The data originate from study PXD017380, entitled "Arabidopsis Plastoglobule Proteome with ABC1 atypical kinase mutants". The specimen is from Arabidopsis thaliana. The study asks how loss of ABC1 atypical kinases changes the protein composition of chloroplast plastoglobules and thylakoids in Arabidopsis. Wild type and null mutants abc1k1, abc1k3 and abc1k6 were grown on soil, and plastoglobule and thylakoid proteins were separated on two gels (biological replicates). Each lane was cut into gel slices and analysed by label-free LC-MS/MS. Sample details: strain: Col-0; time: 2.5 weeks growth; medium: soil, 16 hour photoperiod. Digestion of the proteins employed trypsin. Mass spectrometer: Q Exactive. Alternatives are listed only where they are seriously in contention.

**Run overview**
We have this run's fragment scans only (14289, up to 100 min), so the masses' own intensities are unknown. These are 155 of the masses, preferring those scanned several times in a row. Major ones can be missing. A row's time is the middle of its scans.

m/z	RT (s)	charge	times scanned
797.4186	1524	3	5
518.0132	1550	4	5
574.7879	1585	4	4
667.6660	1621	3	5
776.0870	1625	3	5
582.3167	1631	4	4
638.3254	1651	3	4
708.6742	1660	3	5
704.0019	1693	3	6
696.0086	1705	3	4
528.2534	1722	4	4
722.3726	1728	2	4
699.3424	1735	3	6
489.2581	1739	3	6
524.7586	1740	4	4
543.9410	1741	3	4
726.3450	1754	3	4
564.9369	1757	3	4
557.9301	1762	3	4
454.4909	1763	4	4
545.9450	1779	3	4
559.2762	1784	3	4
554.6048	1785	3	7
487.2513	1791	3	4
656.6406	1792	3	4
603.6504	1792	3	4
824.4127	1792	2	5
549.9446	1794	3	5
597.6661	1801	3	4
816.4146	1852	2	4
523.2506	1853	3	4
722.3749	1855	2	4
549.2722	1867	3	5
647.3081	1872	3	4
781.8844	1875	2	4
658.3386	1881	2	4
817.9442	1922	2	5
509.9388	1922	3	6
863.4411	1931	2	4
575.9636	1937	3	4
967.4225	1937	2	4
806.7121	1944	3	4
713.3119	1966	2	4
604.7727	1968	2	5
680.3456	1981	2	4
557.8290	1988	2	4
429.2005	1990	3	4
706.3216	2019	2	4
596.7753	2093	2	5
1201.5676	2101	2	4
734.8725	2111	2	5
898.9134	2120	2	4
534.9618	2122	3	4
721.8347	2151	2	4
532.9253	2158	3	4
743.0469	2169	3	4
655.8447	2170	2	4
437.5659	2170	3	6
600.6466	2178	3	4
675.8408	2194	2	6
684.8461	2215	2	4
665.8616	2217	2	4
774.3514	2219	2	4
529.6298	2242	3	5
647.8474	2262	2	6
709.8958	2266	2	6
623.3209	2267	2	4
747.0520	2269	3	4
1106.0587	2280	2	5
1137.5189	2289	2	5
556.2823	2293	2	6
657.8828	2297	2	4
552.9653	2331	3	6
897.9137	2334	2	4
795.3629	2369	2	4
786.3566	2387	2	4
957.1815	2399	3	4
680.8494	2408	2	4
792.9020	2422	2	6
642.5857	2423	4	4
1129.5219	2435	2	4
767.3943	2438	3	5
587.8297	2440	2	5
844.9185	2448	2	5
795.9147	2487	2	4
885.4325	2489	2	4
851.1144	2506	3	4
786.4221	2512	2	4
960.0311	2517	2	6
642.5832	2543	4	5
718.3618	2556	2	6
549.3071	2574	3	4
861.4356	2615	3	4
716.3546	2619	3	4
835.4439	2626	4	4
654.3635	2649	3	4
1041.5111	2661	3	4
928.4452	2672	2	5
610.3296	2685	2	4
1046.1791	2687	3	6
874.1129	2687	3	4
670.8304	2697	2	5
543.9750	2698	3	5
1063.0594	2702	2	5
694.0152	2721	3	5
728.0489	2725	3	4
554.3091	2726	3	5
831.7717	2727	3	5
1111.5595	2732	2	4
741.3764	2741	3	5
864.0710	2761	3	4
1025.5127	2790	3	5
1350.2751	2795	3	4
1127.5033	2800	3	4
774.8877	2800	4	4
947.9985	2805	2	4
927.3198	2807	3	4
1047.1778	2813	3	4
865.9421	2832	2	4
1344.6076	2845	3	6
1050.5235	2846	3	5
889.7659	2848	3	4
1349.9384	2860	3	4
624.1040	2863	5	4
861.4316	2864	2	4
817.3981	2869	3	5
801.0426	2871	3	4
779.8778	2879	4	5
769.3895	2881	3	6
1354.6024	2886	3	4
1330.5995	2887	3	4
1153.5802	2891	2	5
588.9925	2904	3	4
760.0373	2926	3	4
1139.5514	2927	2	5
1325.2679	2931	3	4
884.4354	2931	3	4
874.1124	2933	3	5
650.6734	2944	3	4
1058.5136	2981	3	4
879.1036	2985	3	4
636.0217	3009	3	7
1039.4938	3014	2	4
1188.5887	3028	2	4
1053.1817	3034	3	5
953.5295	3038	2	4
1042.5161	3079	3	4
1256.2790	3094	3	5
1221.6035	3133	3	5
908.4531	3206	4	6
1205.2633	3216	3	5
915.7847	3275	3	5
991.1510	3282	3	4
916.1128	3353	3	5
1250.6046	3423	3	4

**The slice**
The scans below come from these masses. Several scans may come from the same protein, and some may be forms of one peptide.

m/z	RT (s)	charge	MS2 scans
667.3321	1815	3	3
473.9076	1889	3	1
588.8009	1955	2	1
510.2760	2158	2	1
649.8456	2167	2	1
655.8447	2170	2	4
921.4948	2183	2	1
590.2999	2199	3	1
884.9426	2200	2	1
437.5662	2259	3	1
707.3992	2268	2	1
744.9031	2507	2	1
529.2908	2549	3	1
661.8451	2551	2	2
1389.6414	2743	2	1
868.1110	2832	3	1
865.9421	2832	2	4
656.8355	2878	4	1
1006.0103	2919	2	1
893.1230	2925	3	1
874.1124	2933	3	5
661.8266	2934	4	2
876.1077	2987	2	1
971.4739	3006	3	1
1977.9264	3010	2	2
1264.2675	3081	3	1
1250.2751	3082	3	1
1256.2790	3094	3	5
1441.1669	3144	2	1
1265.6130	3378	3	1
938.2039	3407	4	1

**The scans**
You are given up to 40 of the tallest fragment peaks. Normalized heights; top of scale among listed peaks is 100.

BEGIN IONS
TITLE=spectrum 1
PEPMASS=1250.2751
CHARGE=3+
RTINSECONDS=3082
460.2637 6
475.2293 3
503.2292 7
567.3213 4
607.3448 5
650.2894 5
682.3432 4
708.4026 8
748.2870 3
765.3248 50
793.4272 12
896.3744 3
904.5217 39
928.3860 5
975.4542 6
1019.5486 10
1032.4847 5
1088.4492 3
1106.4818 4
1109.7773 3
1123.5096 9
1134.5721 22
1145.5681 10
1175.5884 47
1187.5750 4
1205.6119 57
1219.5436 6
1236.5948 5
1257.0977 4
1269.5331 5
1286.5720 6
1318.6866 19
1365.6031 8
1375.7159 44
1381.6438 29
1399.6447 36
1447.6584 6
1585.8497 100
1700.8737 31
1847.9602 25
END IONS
Ion assignments:
503.2292,internal-PGGQY
607.3448,y5
708.4026,y6
793.4272,y15++
904.5217,y8
1019.5486,y9
1106.4818,b12-NH3
1123.5096,b12
1134.5721,y10
1175.5884,y22++
1187.5750,y11-H2O
1205.6119,y11
1219.5436,b13-NH3
1236.5948,b13
1257.0977,y23++
1318.6866,y12
1375.7159,y13
1381.6438,b14-H2O
1399.6447,b14
1585.8497,y15
1700.8737,y16
1847.9602,y17
Best hit: INGLDGVGEGND(-h2o)LYPGGQYFDPLGLADDPVTFAELK (15%); INGLD(-h2o)GVGEGNDLYPGGQYFDPLGLADDPVTFAELK (15%)
Source protein: Chlorophyll a-b binding protein 3, chloroplastic (LHCB3, Q9S7M0), if the peptide is right

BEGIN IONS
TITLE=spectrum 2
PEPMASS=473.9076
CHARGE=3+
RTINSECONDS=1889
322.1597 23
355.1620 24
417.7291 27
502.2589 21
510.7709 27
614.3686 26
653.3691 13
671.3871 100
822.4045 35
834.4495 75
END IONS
Ion assignments:
417.7291,y7++
502.2589,y8-NH3++
510.7709,y8++
614.3686,y5
653.3691,y6-H2O
671.3871,y6
834.4495,y7
Best hit: GNDLWYGPDRVK (90%)
Source protein: Chlorophyll a-b binding protein 3, chloroplastic (LHCB3, Q9S7M0)

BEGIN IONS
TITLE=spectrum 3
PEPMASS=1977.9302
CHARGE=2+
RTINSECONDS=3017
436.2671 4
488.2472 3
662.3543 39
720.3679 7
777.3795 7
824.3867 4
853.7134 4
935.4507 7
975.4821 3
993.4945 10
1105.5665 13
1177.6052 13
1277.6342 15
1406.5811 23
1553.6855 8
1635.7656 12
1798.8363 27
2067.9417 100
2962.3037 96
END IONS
Ion assignments:
662.3543,y6
777.3795,y7
935.4507,y9
975.4821,b9-H2O
993.4945,b9
1105.5665,y11
1177.6052,b11
1277.6342,y13
1635.7656,y16
1798.8363,y17
2067.9417,y20
2962.3037,y28
Best hit: YLGPFSVQTPSYLTGEFPGDYGWDTAGLSADPEAFAK (90%)
Source protein: Chlorophyll a-b binding protein 3, chloroplastic (LHCB3, Q9S7M0)

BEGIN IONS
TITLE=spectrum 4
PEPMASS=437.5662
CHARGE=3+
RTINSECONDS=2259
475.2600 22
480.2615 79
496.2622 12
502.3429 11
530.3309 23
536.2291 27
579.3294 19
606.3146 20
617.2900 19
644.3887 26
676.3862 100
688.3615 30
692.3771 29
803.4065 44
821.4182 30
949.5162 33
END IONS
Ion assignments:
475.2600,y7++
480.2615,y3
579.3294,y4
606.3146,y9++
692.3771,y5
803.4065,y6-H2O
821.4182,y6
949.5162,y7
Best hit: VDFKEP(ox)VWFK (65%); VDFKEPVW(ox)FK (5%)
Source protein: Chlorophyll a-b binding protein 3, chloroplastic (LHCB3, Q9S7M0), if the peptide is right

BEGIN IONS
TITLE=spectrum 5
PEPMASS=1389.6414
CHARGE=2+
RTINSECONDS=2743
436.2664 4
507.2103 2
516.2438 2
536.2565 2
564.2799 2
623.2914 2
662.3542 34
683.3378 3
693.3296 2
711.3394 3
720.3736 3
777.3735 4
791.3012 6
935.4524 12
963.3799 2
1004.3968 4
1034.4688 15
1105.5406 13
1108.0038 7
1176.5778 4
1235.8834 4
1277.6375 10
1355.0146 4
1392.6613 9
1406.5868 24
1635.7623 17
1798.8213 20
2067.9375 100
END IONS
Relative to scan 3, the neutral mass is about 1176.58 Da lighter. Recurring here: scan 3's y6, y7, y9, y13, y16, y17 and y20.
Ion assignments:
516.2438,internal-PEAFA
662.3542,y6
683.3378,a6
693.3296,b6-H2O
711.3394,b6
777.3735,y7
935.4524,y9
1034.4688,y20++
1105.5406,y11
1108.0038,y21++
1176.5778,y12
1277.6375,y13
1392.6613,y14
1635.7623,y16
1798.8213,y17
2067.9375,y20
Best hit: YLTGEFPGDYGWDTAGLSADPEAFAK (90%)
Source protein: Chlorophyll a-b binding protein 3, chloroplastic (LHCB3, Q9S7M0)

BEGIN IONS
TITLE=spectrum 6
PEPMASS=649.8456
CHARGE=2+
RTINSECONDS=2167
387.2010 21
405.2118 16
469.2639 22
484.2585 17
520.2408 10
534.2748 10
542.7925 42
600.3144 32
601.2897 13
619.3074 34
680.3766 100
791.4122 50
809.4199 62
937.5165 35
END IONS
Ion assignments:
387.2010,internal-PVW(kyn)
405.2118,y6++
469.2639,y7++
484.2585,y3
520.2408,internal-DFKE
534.2748,y8-NH3++
542.7925,y8++
600.3144,y9++
601.2897,b5-H2O
619.3074,b5
680.3766,y5
791.4122,y6-H2O
809.4199,y6
937.5165,y7
Best hit: VDFKEPVW(kyn)FK (85%)
Source protein: Chlorophyll a-b binding protein 3, chloroplastic (LHCB3, Q9S7M0)

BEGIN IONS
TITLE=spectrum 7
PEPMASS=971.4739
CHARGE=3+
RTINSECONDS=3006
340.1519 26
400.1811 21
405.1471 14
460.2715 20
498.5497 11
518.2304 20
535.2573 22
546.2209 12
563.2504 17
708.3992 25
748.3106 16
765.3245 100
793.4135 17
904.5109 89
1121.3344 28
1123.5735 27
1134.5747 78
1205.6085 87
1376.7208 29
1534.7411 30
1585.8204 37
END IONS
Ion assignments:
400.1811,b4
460.2715,y4
546.2209,b5-NH3
563.2504,b5
708.3992,y6
793.4135,y15++
904.5109,y8
1134.5747,y10
1205.6085,y11
1585.8204,y15
Best hit: GNDLYPGGQYFDPLGLADDPVTFAELK (90%)
Source protein: Chlorophyll a-b binding protein 3, chloroplastic (LHCB3, Q9S7M0)

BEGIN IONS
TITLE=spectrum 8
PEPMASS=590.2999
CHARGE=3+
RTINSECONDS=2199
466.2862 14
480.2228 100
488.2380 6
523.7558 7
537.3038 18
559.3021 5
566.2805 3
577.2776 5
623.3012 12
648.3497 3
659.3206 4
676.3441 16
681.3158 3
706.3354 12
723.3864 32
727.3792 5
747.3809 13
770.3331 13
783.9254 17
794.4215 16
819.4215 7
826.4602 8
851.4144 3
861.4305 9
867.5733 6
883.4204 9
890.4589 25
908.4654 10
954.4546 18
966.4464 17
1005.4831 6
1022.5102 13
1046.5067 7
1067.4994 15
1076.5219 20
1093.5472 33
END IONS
Ion assignments:
480.2228,b4
488.2380,b9++
523.7558,b10++
537.3038,y5
577.2776,b5
648.3497,a6
659.3206,b6-NH3
676.3441,b6
723.3864,y6
747.3809,b7
794.4215,y7
861.4305,b8
890.4589,y8-H2O
908.4654,y8
1005.4831,y9-NH3
1022.5102,y9
1046.5067,b10
1076.5219,y10-NH3
1093.5472,y10
Best hit: HLDNPVANNAWAFATK (99%)
Source protein: Chlorophyll a-b binding protein 3, chloroplastic (LHCB3, Q9S7M0)

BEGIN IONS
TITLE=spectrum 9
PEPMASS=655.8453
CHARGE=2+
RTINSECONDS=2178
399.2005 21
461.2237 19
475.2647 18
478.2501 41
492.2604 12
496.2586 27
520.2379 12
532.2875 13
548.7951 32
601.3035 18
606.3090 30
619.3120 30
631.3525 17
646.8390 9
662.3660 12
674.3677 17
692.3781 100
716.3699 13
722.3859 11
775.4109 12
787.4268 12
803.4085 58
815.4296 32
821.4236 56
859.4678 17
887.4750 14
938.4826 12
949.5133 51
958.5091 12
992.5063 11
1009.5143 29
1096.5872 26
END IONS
Against scan 6, this peptide measures about 12.00 Da heavier. The peaks in common include scan 6's b5. Moved by the same mass, divided by the ion's charge: that scan's y3 to 496.2586, y5 to 692.3781, y6 to 821.4236, y7 to 949.5133, y7++ to 475.2647.
Ion assignments:
475.2647,y7++
478.2501,y3-H2O
496.2586,y3
548.7951,y8++
601.3035,b5-H2O
606.3090,y9++
619.3120,b5
646.8390,precursor-H2O++
692.3781,y5
716.3699,b6
803.4085,y6-H2O
815.4296,b7
821.4236,y6
949.5133,y7
1096.5872,y8
Best hit: VDFKEPVW(ox)FK (75%)
Source protein: Chlorophyll a-b binding protein 3, chloroplastic (LHCB3, Q9S7M0), if the peptide is right

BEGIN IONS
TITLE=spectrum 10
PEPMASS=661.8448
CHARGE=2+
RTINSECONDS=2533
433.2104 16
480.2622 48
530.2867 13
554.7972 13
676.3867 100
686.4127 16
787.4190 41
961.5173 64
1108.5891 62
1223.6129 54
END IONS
Ion assignments:
433.2104,internal-FK(fo)E
480.2622,y3
554.7972,y8++
676.3867,y5
787.4190,y6-H2O
961.5173,y7
1108.5891,y8
1223.6129,y9
Best hit: VDFK(fo)EPVWFK (90%)
Source protein: Chlorophyll a-b binding protein 3, chloroplastic (LHCB3, Q9S7M0)

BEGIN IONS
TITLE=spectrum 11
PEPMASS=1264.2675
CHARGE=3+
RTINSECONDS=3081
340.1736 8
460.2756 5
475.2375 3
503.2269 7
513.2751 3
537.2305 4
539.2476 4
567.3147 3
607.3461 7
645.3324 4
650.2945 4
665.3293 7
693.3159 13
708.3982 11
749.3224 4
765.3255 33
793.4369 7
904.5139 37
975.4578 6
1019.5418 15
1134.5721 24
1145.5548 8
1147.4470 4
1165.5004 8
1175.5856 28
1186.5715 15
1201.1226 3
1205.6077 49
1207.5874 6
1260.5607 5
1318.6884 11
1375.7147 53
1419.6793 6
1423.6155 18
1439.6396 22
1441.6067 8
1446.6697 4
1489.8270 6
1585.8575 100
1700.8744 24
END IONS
Ion assignments:
460.2756,y4
503.2269,internal-PGGQY
537.2305,b5
567.3147,internal-PLGLAD
607.3461,y5
650.2945,internal-PGGQYF
693.3159,b7
708.3982,y6
793.4369,y15++
904.5139,y8
1019.5418,y9
1134.5721,y10
1147.4470,b12-H2O
1175.5856,y22++
1205.6077,y11
1260.5607,b13-H2O
1318.6884,y12
1375.7147,y13
1419.6793,y26-NH3++
1423.6155,b14-H2O
1441.6067,b14
1585.8575,y15
1700.8744,y16
Best hit: INGLDGVGEGNDLYPGGQYFDPLGLADDPVTFAELK with an aluminium ion in place of three protons (+23.958 Da); the site is not settled (40%)
Source protein: Chlorophyll a-b binding protein 3, chloroplastic (LHCB3, Q9S7M0), if the peptide is right

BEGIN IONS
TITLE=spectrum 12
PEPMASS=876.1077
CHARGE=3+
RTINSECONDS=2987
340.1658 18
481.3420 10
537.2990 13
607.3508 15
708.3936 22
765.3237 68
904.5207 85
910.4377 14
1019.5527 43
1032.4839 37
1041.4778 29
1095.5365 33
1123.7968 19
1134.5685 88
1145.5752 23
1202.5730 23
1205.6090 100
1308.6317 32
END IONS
Relative to scan 7, the neutral mass is about 286.10 Da lighter. The peaks in common include that scan's y6, y8, y10 and y11.
Ion assignments:
340.1658,internal-PGGQ
607.3508,y5
708.3936,y6
904.5207,y8
1019.5527,y9
1041.4778,b9
1134.5685,y10
1205.6090,y11
1308.6317,b12
Best hit: LYPGGQYFDPLGLADDPVTFAELK (90%)
Source protein: Chlorophyll a-b binding protein 3, chloroplastic (LHCB3, Q9S7M0)

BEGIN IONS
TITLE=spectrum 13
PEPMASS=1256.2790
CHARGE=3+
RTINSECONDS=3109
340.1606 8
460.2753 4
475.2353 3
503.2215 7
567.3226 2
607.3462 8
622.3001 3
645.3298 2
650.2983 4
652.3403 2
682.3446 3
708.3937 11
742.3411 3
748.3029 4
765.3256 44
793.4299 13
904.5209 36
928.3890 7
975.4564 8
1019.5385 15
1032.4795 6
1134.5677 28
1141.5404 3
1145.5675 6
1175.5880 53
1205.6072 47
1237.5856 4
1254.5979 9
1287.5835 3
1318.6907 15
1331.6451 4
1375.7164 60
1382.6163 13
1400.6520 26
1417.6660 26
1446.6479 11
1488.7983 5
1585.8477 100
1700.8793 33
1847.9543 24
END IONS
Compared with scan 7, the neutral mass is about 854.42 Da heavier. The peaks in common include scan 7's y4, y6, y8, y10, y11, y15 and y15++. Shifted by that mass: scan 7's b4 to 1254.5979 (b13 here), b5 to 1417.6660 (b14 here).
Ion assignments:
340.1606,internal-PGGQ
460.2753,y4
607.3462,y5
645.3298,internal-PVTFAE
650.2983,internal-PGGQYF
708.3937,y6
793.4299,y15++
904.5209,y8
1019.5385,y9
1134.5677,y10
1175.5880,y22++
1205.6072,y11
1237.5856,b13-NH3
1254.5979,b13
1318.6907,y12
1375.7164,y13
1417.6660,b14
1488.7983,y14
1585.8477,y15
1700.8793,y16
1847.9543,y17
Best hit: INGLDGVGEGNDLYPGGQYFDPLGLADDPVTFAELK (90%)
Source protein: Chlorophyll a-b binding protein 3, chloroplastic (LHCB3, Q9S7M0)

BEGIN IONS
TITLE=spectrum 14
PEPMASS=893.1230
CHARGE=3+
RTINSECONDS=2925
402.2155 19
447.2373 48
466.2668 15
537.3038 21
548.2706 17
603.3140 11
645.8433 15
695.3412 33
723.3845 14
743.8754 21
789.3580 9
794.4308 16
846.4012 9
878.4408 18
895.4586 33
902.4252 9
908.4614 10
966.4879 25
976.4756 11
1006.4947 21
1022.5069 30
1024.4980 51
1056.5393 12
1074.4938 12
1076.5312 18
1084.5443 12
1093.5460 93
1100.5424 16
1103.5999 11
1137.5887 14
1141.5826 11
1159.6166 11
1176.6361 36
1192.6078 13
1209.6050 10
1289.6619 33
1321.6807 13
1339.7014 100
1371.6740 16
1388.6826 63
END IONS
Ion assignments:
466.2668,y4
537.3038,y5
723.3845,y6
908.4614,y8
1022.5069,y9
1093.5460,y10
1159.6166,b10
1192.6078,y11
1289.6619,y12
1388.6826,b12
Best hit: GPLENLLDH(cam)LDNPVANNAWAFATK (30%)
Source protein: Chlorophyll a-b binding protein 3, chloroplastic (LHCB3, Q9S7M0), if the peptide is right

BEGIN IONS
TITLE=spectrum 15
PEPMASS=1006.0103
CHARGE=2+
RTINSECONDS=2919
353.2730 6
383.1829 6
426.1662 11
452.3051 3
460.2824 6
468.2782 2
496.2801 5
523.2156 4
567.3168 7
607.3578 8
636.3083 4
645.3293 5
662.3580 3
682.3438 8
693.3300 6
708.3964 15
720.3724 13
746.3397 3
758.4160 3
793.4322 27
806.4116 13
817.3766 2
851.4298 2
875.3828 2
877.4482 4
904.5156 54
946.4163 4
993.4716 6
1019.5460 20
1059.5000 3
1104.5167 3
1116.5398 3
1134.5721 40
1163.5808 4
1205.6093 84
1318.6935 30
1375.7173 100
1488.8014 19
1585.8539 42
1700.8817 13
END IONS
Relative to scan 12, the neutral mass is about 615.30 Da lighter. Recurring here: that scan's y6, y8, y9, y10 and y11. Shifted by that mass: scan 12's b12 to 693.3300 (b6 here).
Ion assignments:
426.1662,b3
460.2824,y4
523.2156,b4
567.3168,internal-PLGLAD
636.3083,b5
645.3293,internal-PVTFAE
693.3300,b6
708.3964,y6
793.4322,y15++
806.4116,b7
877.4482,b8
904.5156,y8
1019.5460,y9
1134.5721,y10
1205.6093,y11
1318.6935,y12
1375.7173,y13
1488.8014,y14
1585.8539,y15
1700.8817,y16
Best hit: YFDPLGLADDPVTFAELK (99%)
Source protein: Chlorophyll a-b binding protein 3, chloroplastic (LHCB3, Q9S7M0)

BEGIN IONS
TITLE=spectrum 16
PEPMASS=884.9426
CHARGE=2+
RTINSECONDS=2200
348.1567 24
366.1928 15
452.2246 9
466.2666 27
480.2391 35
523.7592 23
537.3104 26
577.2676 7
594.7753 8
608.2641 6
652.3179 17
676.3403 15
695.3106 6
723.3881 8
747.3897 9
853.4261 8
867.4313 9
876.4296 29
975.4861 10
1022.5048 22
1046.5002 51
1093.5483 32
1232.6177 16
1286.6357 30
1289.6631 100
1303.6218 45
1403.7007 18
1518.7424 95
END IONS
The same neutral mass as scan 8, in a different charge state and at about the same time. Shared peaks include that scan's b6, b7, b10, b10++, y5, y6, y9 and y10.
Ion assignments:
466.2666,y4
523.7592,b10++
537.3104,y5
577.2676,b5
652.3179,b12++
676.3403,b6
723.3881,y6
747.3897,b7
876.4296,precursor-NH3++
1022.5048,y9
1046.5002,b10
1093.5483,y10
1289.6631,y12
1303.6218,b12
1403.7007,y13
1518.7424,y14
Best hit: HLDNPVANNAWAFATK (99%)
Source protein: Chlorophyll a-b binding protein 3, chloroplastic (LHCB3, Q9S7M0)

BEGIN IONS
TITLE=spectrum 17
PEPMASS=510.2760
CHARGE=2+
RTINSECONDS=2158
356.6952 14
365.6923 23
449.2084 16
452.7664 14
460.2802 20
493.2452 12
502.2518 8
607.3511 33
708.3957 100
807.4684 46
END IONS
Against scan 13, the neutral mass is about 2747.28 Da lighter. Recurring here: scan 13's y4, y5 and y6.
Ion assignments:
449.2084,internal-TFAE
452.7664,y8++
460.2802,y4
607.3511,y5
708.3957,y6
807.4684,y7
Best hit: DPVTFAELK (99%)
Source protein: Chlorophyll a-b binding protein 3, chloroplastic (LHCB3, Q9S7M0)

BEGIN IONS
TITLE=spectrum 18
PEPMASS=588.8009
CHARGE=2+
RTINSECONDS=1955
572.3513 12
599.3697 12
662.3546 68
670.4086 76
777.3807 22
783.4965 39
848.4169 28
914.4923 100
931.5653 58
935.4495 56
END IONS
Relative to scan 5, the neutral mass is about 1601.68 Da lighter. Recurring here: that scan's y6, y7 and y9.
Ion assignments:
662.3546,y6
777.3807,y7
848.4169,y8
935.4495,y9
Best hit: AGLSADPEAFAK (90%)
Source protein: Chlorophyll a-b binding protein 3, chloroplastic (LHCB3, Q9S7M0)

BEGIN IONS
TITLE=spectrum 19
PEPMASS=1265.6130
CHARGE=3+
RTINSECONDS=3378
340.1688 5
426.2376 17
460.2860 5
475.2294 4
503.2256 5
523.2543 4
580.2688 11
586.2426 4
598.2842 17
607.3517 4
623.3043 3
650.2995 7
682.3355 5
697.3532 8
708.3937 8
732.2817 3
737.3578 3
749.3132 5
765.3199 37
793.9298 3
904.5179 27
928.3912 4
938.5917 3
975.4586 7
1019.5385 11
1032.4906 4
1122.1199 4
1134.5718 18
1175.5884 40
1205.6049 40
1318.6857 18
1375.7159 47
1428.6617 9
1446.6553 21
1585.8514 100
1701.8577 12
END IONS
Ion assignments:
426.2376,b4
503.2256,internal-PGGQY
523.2543,b5-H2O
580.2688,b6-H2O
598.2842,b6
607.3517,y5
650.2995,internal-PGGQYF
697.3532,b7
708.3937,y6
904.5179,y8
1019.5385,y9
1134.5718,y10
1175.5884,y22++
1205.6049,y11
1318.6857,y12
1375.7159,y13
1585.8514,y15
Best hit: (fo)-INGLDGVGEGNDLYPGGQYFDPLGLADDPVTFAELK (35%)
Source protein: Chlorophyll a-b binding protein 3, chloroplastic (LHCB3, Q9S7M0), if the peptide is right

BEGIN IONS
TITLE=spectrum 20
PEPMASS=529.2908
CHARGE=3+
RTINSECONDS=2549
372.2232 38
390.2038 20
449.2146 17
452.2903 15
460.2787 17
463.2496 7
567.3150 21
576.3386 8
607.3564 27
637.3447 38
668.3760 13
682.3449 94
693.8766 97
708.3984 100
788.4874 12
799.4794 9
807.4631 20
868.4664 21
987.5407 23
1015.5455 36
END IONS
Against scan 15, this peptide measures about 425.16 Da lighter. Shared peaks include that scan's y4 and y6. Moved by the same mass: that scan's b8 to 452.2903 (b5 here).
Ion assignments:
452.2903,b5
460.2787,y4
567.3150,b6
607.3564,y5
682.3449,b7
708.3984,y6
807.4631,y7
Best hit: PLGLADDPVTFAELK (99%)
Source protein: Chlorophyll a-b binding protein 3, chloroplastic (LHCB3, Q9S7M0)

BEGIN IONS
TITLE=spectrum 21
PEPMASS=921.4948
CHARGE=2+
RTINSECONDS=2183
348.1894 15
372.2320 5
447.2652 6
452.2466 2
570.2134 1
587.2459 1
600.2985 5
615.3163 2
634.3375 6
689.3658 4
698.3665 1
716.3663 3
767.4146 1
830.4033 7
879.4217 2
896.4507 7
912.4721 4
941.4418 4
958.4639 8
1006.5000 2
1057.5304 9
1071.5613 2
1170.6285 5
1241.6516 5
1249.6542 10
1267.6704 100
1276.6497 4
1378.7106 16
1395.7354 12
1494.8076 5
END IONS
Ion assignments:
348.1894,b3
372.2320,y3
447.2652,b4
615.3163,y5
634.3375,y11++
689.3658,y12-H2O++
698.3665,y12++
716.3663,y6
830.4033,y7
912.4721,precursor-H2O++
941.4418,y8-NH3
958.4639,y8
1057.5304,y9
1170.6285,y10
1249.6542,y11-H2O
1267.6704,y11
1378.7106,y12-NH3
1395.7354,y12
1494.8076,y13
Best hit: SLFVQPLVQNTNEPQK (99%)
Source protein: Protein COFACTOR ASSEMBLY OF COMPLEX C SUBUNIT B CCB2, chloroplastic (CCB2, Q9FJ81)

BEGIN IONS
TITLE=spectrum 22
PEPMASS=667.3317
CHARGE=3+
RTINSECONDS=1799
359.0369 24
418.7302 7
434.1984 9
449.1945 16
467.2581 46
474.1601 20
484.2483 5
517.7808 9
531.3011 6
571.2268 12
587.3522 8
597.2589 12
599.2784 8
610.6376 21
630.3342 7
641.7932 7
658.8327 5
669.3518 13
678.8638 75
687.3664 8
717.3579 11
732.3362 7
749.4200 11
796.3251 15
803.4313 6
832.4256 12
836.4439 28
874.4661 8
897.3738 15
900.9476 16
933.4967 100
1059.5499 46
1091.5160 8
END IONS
Ion assignments:
418.7302,y7++
467.2581,y8++
517.7808,y9++
531.3011,y4
571.2268,internal-PNM(ox)DP
630.3342,y11++
678.8638,y12++
749.4200,y6
836.4439,y7
933.4967,y8
Best hit: VAPNM(ox)DPPQTPSAFMKPR (80%); VAP(ox)NMDPPQTPSAFMKPR (5%)
Source protein: ATP synthase subunit delta', mitochondrial (At5g47030, Q96252)

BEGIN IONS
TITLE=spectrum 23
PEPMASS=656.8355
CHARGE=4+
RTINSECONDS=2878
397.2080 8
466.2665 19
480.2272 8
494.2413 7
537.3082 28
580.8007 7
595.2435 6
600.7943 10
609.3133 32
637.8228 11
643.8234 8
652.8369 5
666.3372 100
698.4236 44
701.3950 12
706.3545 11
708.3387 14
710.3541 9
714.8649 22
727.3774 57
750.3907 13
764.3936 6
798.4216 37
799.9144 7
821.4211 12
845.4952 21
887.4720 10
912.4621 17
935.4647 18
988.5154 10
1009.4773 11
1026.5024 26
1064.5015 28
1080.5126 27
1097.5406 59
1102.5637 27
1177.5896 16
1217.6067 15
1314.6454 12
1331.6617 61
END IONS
Ion assignments:
397.2080,b4
466.2665,y4
480.2272,internal-AW(kyn)AF
537.3082,y5
600.7943,b11-NH3++
609.3133,b11++
666.3372,b12++
706.3545,b13-NH3++
710.3541,y6-NH3
714.8649,b13++
727.3774,y6
764.3936,b14++
798.4216,y7
799.9144,b15++
912.4621,y8
935.4647,y17-H2O++
1009.4773,y9-NH3
1026.5024,y9
1080.5126,y10-NH3
1097.5406,y10
1217.6067,b11
1314.6454,b12-NH3
1331.6617,b12
Best hit: GPLENLLDHLDNPVANNAW(kyn)AFATK (40%)
Source protein: Chlorophyll a-b binding protein 3, chloroplastic (LHCB3, Q9S7M0), if the peptide is right

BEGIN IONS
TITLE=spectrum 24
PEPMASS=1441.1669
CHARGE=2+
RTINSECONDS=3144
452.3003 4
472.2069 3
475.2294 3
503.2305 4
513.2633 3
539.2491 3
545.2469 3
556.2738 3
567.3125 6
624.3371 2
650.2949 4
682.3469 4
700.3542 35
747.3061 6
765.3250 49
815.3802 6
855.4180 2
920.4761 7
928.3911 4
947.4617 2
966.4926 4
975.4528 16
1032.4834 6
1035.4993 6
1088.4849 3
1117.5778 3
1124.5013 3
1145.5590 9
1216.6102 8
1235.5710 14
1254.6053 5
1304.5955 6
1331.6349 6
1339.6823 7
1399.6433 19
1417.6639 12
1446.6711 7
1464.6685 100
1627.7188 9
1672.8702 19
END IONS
Against scan 13, the neutral mass is about 885.50 Da lighter. The peaks in common include scan 13's b13 and b14. Shifted by that mass: scan 13's y15 to 700.3542 (y7 here), y16 to 815.3802 (y8 here).
Ion assignments:
472.2069,y5-H2O
513.2633,b5
567.3125,internal-PLGLAD
650.2949,internal-PGGQYF
682.3469,y7-H2O
700.3542,y7
815.3802,y8
855.4180,b9
1124.5013,b12-NH3
1235.5710,y11-H2O
1254.6053,b13
1399.6433,b14-H2O
1417.6639,b14
1446.6711,y14-H2O
1464.6685,y14
1627.7188,y15
Best hit: INGLDGVGEGNDLYPGGQYFDPLGLADD (60%)
Source protein: Chlorophyll a-b binding protein 3, chloroplastic (LHCB3, Q9S7M0), if the peptide is right

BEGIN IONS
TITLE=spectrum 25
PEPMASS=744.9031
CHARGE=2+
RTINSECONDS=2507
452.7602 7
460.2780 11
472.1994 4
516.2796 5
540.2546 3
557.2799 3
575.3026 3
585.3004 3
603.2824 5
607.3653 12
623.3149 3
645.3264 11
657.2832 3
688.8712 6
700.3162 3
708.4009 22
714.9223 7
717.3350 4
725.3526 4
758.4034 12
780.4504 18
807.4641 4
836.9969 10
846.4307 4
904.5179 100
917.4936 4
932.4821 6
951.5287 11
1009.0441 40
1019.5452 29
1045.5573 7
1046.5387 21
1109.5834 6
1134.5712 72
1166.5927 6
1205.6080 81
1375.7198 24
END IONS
Relative to scan 20, this peptide measures about 97.06 Da lighter. Recurring here: scan 20's y4, y6 and y7.
Ion assignments:
452.7602,y8++
460.2780,y4
516.2796,internal-PVTFA
645.3264,internal-PVTFAE
708.4009,y6
807.4641,y7
904.5179,y8
1019.5452,y9
1134.5712,y10
1205.6080,y11
1375.7198,y13
Best hit: LGLADDPVTFAELK (99%)
Source protein: Chlorophyll a-b binding protein 3, chloroplastic (LHCB3, Q9S7M0)

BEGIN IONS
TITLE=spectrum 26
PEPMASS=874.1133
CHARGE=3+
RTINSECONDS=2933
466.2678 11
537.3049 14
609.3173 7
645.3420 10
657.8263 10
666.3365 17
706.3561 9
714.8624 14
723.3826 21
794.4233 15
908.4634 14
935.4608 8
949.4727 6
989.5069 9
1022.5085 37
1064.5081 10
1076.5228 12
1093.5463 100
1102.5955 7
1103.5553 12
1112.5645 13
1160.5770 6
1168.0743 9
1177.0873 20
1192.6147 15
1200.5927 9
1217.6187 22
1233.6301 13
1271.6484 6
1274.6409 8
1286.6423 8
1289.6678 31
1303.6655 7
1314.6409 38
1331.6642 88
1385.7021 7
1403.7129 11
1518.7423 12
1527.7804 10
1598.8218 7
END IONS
Compared with scan 8, the neutral mass is about 851.44 Da heavier. Shared peaks include scan 8's y5, y6, y7, y8, y9 and y10. Moved by the same mass, divided by the ion's charge: scan 8's b4 to 1331.6642 (b12 here), b6 to 1527.7804 (b14 here), b7 to 1598.8218 (b15 here), b10++ to 949.4727 (b18++ here).
Ion assignments:
466.2678,y4
537.3049,y5
609.3173,b11++
645.3420,y12++
657.8263,b12-NH3++
666.3365,b12++
706.3561,y6-NH3
714.8624,b13++
723.3826,y6
794.4233,y7
908.4634,y8
949.4727,b18++
989.5069,b9
1022.5085,y9
1076.5228,y10-NH3
1093.5463,y10
1102.5955,b10
1103.5553,y20-H2O++
1112.5645,y20++
1168.0743,y21-H2O++
1177.0873,y21++
1192.6147,y11
1200.5927,b11-NH3
1217.6187,b11
1233.6301,y22++
1271.6484,y12-H2O
1289.6678,y12
1303.6655,a12
1314.6409,b12-NH3
1331.6642,b12
1385.7021,y13-H2O
1403.7129,y13
1518.7423,y14
1527.7804,b14
1598.8218,b15
Best hit: GPLENLLDHLDNPVANNAWAFATK (99%)
Source protein: Chlorophyll a-b binding protein 3, chloroplastic (LHCB3, Q9S7M0)

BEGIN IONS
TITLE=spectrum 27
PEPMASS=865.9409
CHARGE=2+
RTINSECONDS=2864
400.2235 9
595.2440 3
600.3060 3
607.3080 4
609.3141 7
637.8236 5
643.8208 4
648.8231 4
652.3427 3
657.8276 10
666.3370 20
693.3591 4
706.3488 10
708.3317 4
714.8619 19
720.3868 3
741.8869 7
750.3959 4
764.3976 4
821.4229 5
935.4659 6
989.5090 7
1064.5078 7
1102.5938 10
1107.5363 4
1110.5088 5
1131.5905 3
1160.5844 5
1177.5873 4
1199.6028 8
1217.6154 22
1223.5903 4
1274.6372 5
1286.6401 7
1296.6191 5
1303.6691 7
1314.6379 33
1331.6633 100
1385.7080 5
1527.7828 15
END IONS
Compared with scan 26, the neutral mass is about 889.45 Da lighter. Recurring here: scan 26's b9, b10, b11, b11++, b12, b12++, b13++ and b14. Moved by the same mass: that scan's y12 to 400.2235 (y4 here).
Ion assignments:
400.2235,y4
600.3060,b11-H2O++
607.3080,b6-NH3
609.3141,b11++
657.8276,b12-NH3++
666.3370,b12++
706.3488,b13-NH3++
714.8619,b13++
764.3976,b14++
989.5090,b9
1102.5938,b10
1199.6028,b11-H2O
1217.6154,b11
1303.6691,a12
1314.6379,b12-NH3
1331.6633,b12
1527.7828,b14
Best hit: GPLENLLDHLDNPVAN (90%)
Source protein: Chlorophyll a-b binding protein 3, chloroplastic (LHCB3, Q9S7M0)

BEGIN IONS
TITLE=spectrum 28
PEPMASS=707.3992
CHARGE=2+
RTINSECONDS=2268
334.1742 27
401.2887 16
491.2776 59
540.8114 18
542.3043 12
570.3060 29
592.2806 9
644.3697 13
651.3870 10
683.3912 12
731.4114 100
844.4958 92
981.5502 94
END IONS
Ion assignments:
334.1742,b3
401.2887,y3
491.2776,y9++
540.8114,y10++
570.3060,b5
644.3697,y6
683.3912,b6
731.4114,y7
844.4958,y8
981.5502,y9
Best hit: YGLVHISAGDLLR (99%)
Source protein: Adenylate kinase 2, chloroplastic (At5g47840, Q9FIJ7)

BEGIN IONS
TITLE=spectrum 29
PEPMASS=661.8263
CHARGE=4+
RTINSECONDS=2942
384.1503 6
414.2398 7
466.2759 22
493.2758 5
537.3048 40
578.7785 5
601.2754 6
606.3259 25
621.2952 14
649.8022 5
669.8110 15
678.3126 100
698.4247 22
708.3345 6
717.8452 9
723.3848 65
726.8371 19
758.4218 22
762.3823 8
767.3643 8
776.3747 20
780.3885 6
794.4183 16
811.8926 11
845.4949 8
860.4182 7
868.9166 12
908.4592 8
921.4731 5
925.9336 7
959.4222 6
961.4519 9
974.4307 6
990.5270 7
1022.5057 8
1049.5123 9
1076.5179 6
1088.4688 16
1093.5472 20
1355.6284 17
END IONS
Ion assignments:
537.3048,y5
606.3259,b6-H2O
621.2952,b11++
669.8110,b12-NH3++
678.3126,b12++
717.8452,b13-H2O++
723.3848,y6
726.8371,b13++
767.3643,b14-H2O++
776.3747,b14++
794.4183,y7
811.8926,b15++
868.9166,b16++
908.4592,y8
925.9336,b17++
961.4519,b18++
1022.5057,y9
1076.5179,y10-NH3
1093.5472,y10
1355.6284,b12
Best hit: GPLENLLDHLDNPVANNAWAFATK plus an aluminium ion in place of three protons (+23.958 Da), site not determined (40%)
Source protein: Chlorophyll a-b binding protein 3, chloroplastic (LHCB3, Q9S7M0), if the peptide is right

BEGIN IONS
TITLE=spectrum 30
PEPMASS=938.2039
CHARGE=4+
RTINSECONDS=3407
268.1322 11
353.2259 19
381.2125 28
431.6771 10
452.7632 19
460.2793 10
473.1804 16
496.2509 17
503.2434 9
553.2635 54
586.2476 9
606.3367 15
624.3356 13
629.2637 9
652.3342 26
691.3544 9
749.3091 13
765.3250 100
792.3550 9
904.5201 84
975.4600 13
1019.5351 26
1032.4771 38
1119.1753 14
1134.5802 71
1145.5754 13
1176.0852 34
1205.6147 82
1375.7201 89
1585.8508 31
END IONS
Ion assignments:
268.1322,b3
381.2125,b4
452.7632,y8++
460.2793,y4
496.2509,b5
553.2635,b6
624.3356,a7
652.3342,b7
691.3544,b8-H2O
904.5201,y8
1019.5351,y9
1134.5802,y10
1205.6147,y11
1375.7201,y13
1585.8508,y15
Best hit: IN(-nh3)GLDGVGEGNDLYPGGQYFDPLGLADDPVTFAELK (35%)
Source protein: Chlorophyll a-b binding protein 3, chloroplastic (LHCB3, Q9S7M0), if the peptide is right

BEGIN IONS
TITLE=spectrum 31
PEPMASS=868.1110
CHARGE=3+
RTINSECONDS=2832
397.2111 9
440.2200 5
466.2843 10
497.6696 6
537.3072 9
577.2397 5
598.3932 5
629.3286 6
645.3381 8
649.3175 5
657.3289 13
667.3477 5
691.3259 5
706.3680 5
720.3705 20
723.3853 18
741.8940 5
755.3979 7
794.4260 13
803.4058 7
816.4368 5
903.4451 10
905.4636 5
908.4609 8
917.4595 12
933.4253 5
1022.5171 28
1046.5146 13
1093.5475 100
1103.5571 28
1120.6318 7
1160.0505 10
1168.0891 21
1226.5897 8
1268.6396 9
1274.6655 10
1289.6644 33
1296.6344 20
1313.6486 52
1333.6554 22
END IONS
Ion assignments:
397.2111,b4
537.3072,y5
645.3381,y12++
657.3289,b12++
706.3680,y6-NH3
723.3853,y6
755.3979,b14++
794.4260,y7
816.4368,b8-H2O
908.4609,y8
1022.5171,y9
1046.5146,y19++
1093.5475,y10
1103.5571,y20++
1168.0891,y21++
1289.6644,y12
1296.6344,b12-NH3
1313.6486,b12
Best hit: GPLENLLD(-h2o)HLDNPVANNAWAFATK (20%); GPLENLLDHLD(-h2o)NPVANNAWAFATK (15%)
Source protein: Chlorophyll a-b binding protein 3, chloroplastic (LHCB3, Q9S7M0), if the peptide is right

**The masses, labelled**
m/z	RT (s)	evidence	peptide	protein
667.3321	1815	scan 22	VAPNM(ox)DPPQTPSAFMKPR (site uncertain)	At5g47030
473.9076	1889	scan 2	GNDLWYGPDRVK	LHCB3
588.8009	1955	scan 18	AGLSADPEAFAK	LHCB3
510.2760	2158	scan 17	DPVTFAELK	LHCB3
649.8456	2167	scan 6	VDFKEPVW(kyn)FK	LHCB3
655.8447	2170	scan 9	VDFKEPVW(ox)FK (uncertain)	LHCB3, if the peptide is right
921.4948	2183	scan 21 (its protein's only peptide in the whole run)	SLFVQPLVQNTNEPQK	CCB2 (rests on one peptide)
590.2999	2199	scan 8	HLDNPVANNAWAFATK	LHCB3
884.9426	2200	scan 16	HLDNPVANNAWAFATK	LHCB3
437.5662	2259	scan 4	VDFKEP(ox)VWFK (uncertain)	LHCB3, if the peptide is right
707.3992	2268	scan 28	YGLVHISAGDLLR	At5g47840
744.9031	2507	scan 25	LGLADDPVTFAELK	LHCB3
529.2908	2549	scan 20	PLGLADDPVTFAELK	LHCB3
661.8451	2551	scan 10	VDFK(fo)EPVWFK	LHCB3
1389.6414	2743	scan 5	YLTGEFPGDYGWDTAGLSADPEAFAK	LHCB3
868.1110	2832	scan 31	GPLENLLD(-h2o)HLDNPVANNAWAFATK (only a guess)	LHCB3, if the peptide is right
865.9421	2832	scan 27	GPLENLLDHLDNPVAN	LHCB3
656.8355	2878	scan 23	GPLENLLDHLDNPVANNAW(kyn)AFATK (only a guess)	LHCB3, if the peptide is right
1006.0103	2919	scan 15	YFDPLGLADDPVTFAELK	LHCB3
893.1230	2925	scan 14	GPLENLLDH(cam)LDNPVANNAWAFATK (only a guess)	LHCB3, if the peptide is right
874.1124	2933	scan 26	GPLENLLDHLDNPVANNAWAFATK	LHCB3
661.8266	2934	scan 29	GPLENLLDHLDNPVANNAWAFATK with an aluminium ion in place of three protons (+23.958 Da) (unlocalised) (only a guess)	LHCB3, if the peptide is right
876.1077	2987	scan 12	LYPGGQYFDPLGLADDPVTFAELK	LHCB3
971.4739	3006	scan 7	GNDLYPGGQYFDPLGLADDPVTFAELK	LHCB3
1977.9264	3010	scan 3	YLGPFSVQTPSYLTGEFPGDYGWDTAGLSADPEAFAK	LHCB3
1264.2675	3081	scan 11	INGLDGVGEGNDLYPGGQYFDPLGLADDPVTFAELK with an aluminium ion in place of three protons (+23.958 Da) (unlocalised) (only a guess)	LHCB3, if the peptide is right
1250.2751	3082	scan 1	INGLDGVGEGND(-h2o)LYPGGQYFDPLGLADDPVTFAELK (only a guess)	LHCB3, if the peptide is right
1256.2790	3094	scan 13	INGLDGVGEGNDLYPGGQYFDPLGLADDPVTFAELK	LHCB3
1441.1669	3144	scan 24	INGLDGVGEGNDLYPGGQYFDPLGLADD (uncertain)	LHCB3, if the peptide is right
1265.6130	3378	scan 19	(fo)-INGLDGVGEGNDLYPGGQYFDPLGLADDPVTFAELK (only a guess)	LHCB3, if the peptide is right
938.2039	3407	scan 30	IN(-nh3)GLDGVGEGNDLYPGGQYFDPLGLADDPVTFAELK (only a guess)	LHCB3, if the peptide is right

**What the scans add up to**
- Scans 2, 3, 5, 6, 7, 8, 10, 12, 13, 15, 16, 17, 18, 20, 25, 26 and 27: 15 peptides of Chlorophyll a-b binding protein 3, chloroplastic (LHCB3, Q9S7M0). These scans cover residues 43-91, 122-131, 175-210 and 237-260 of its 265 residues. Scans 1, 4, 9, 11, 14, 19, 23, 24, 29, 30 and 31 may belong here too.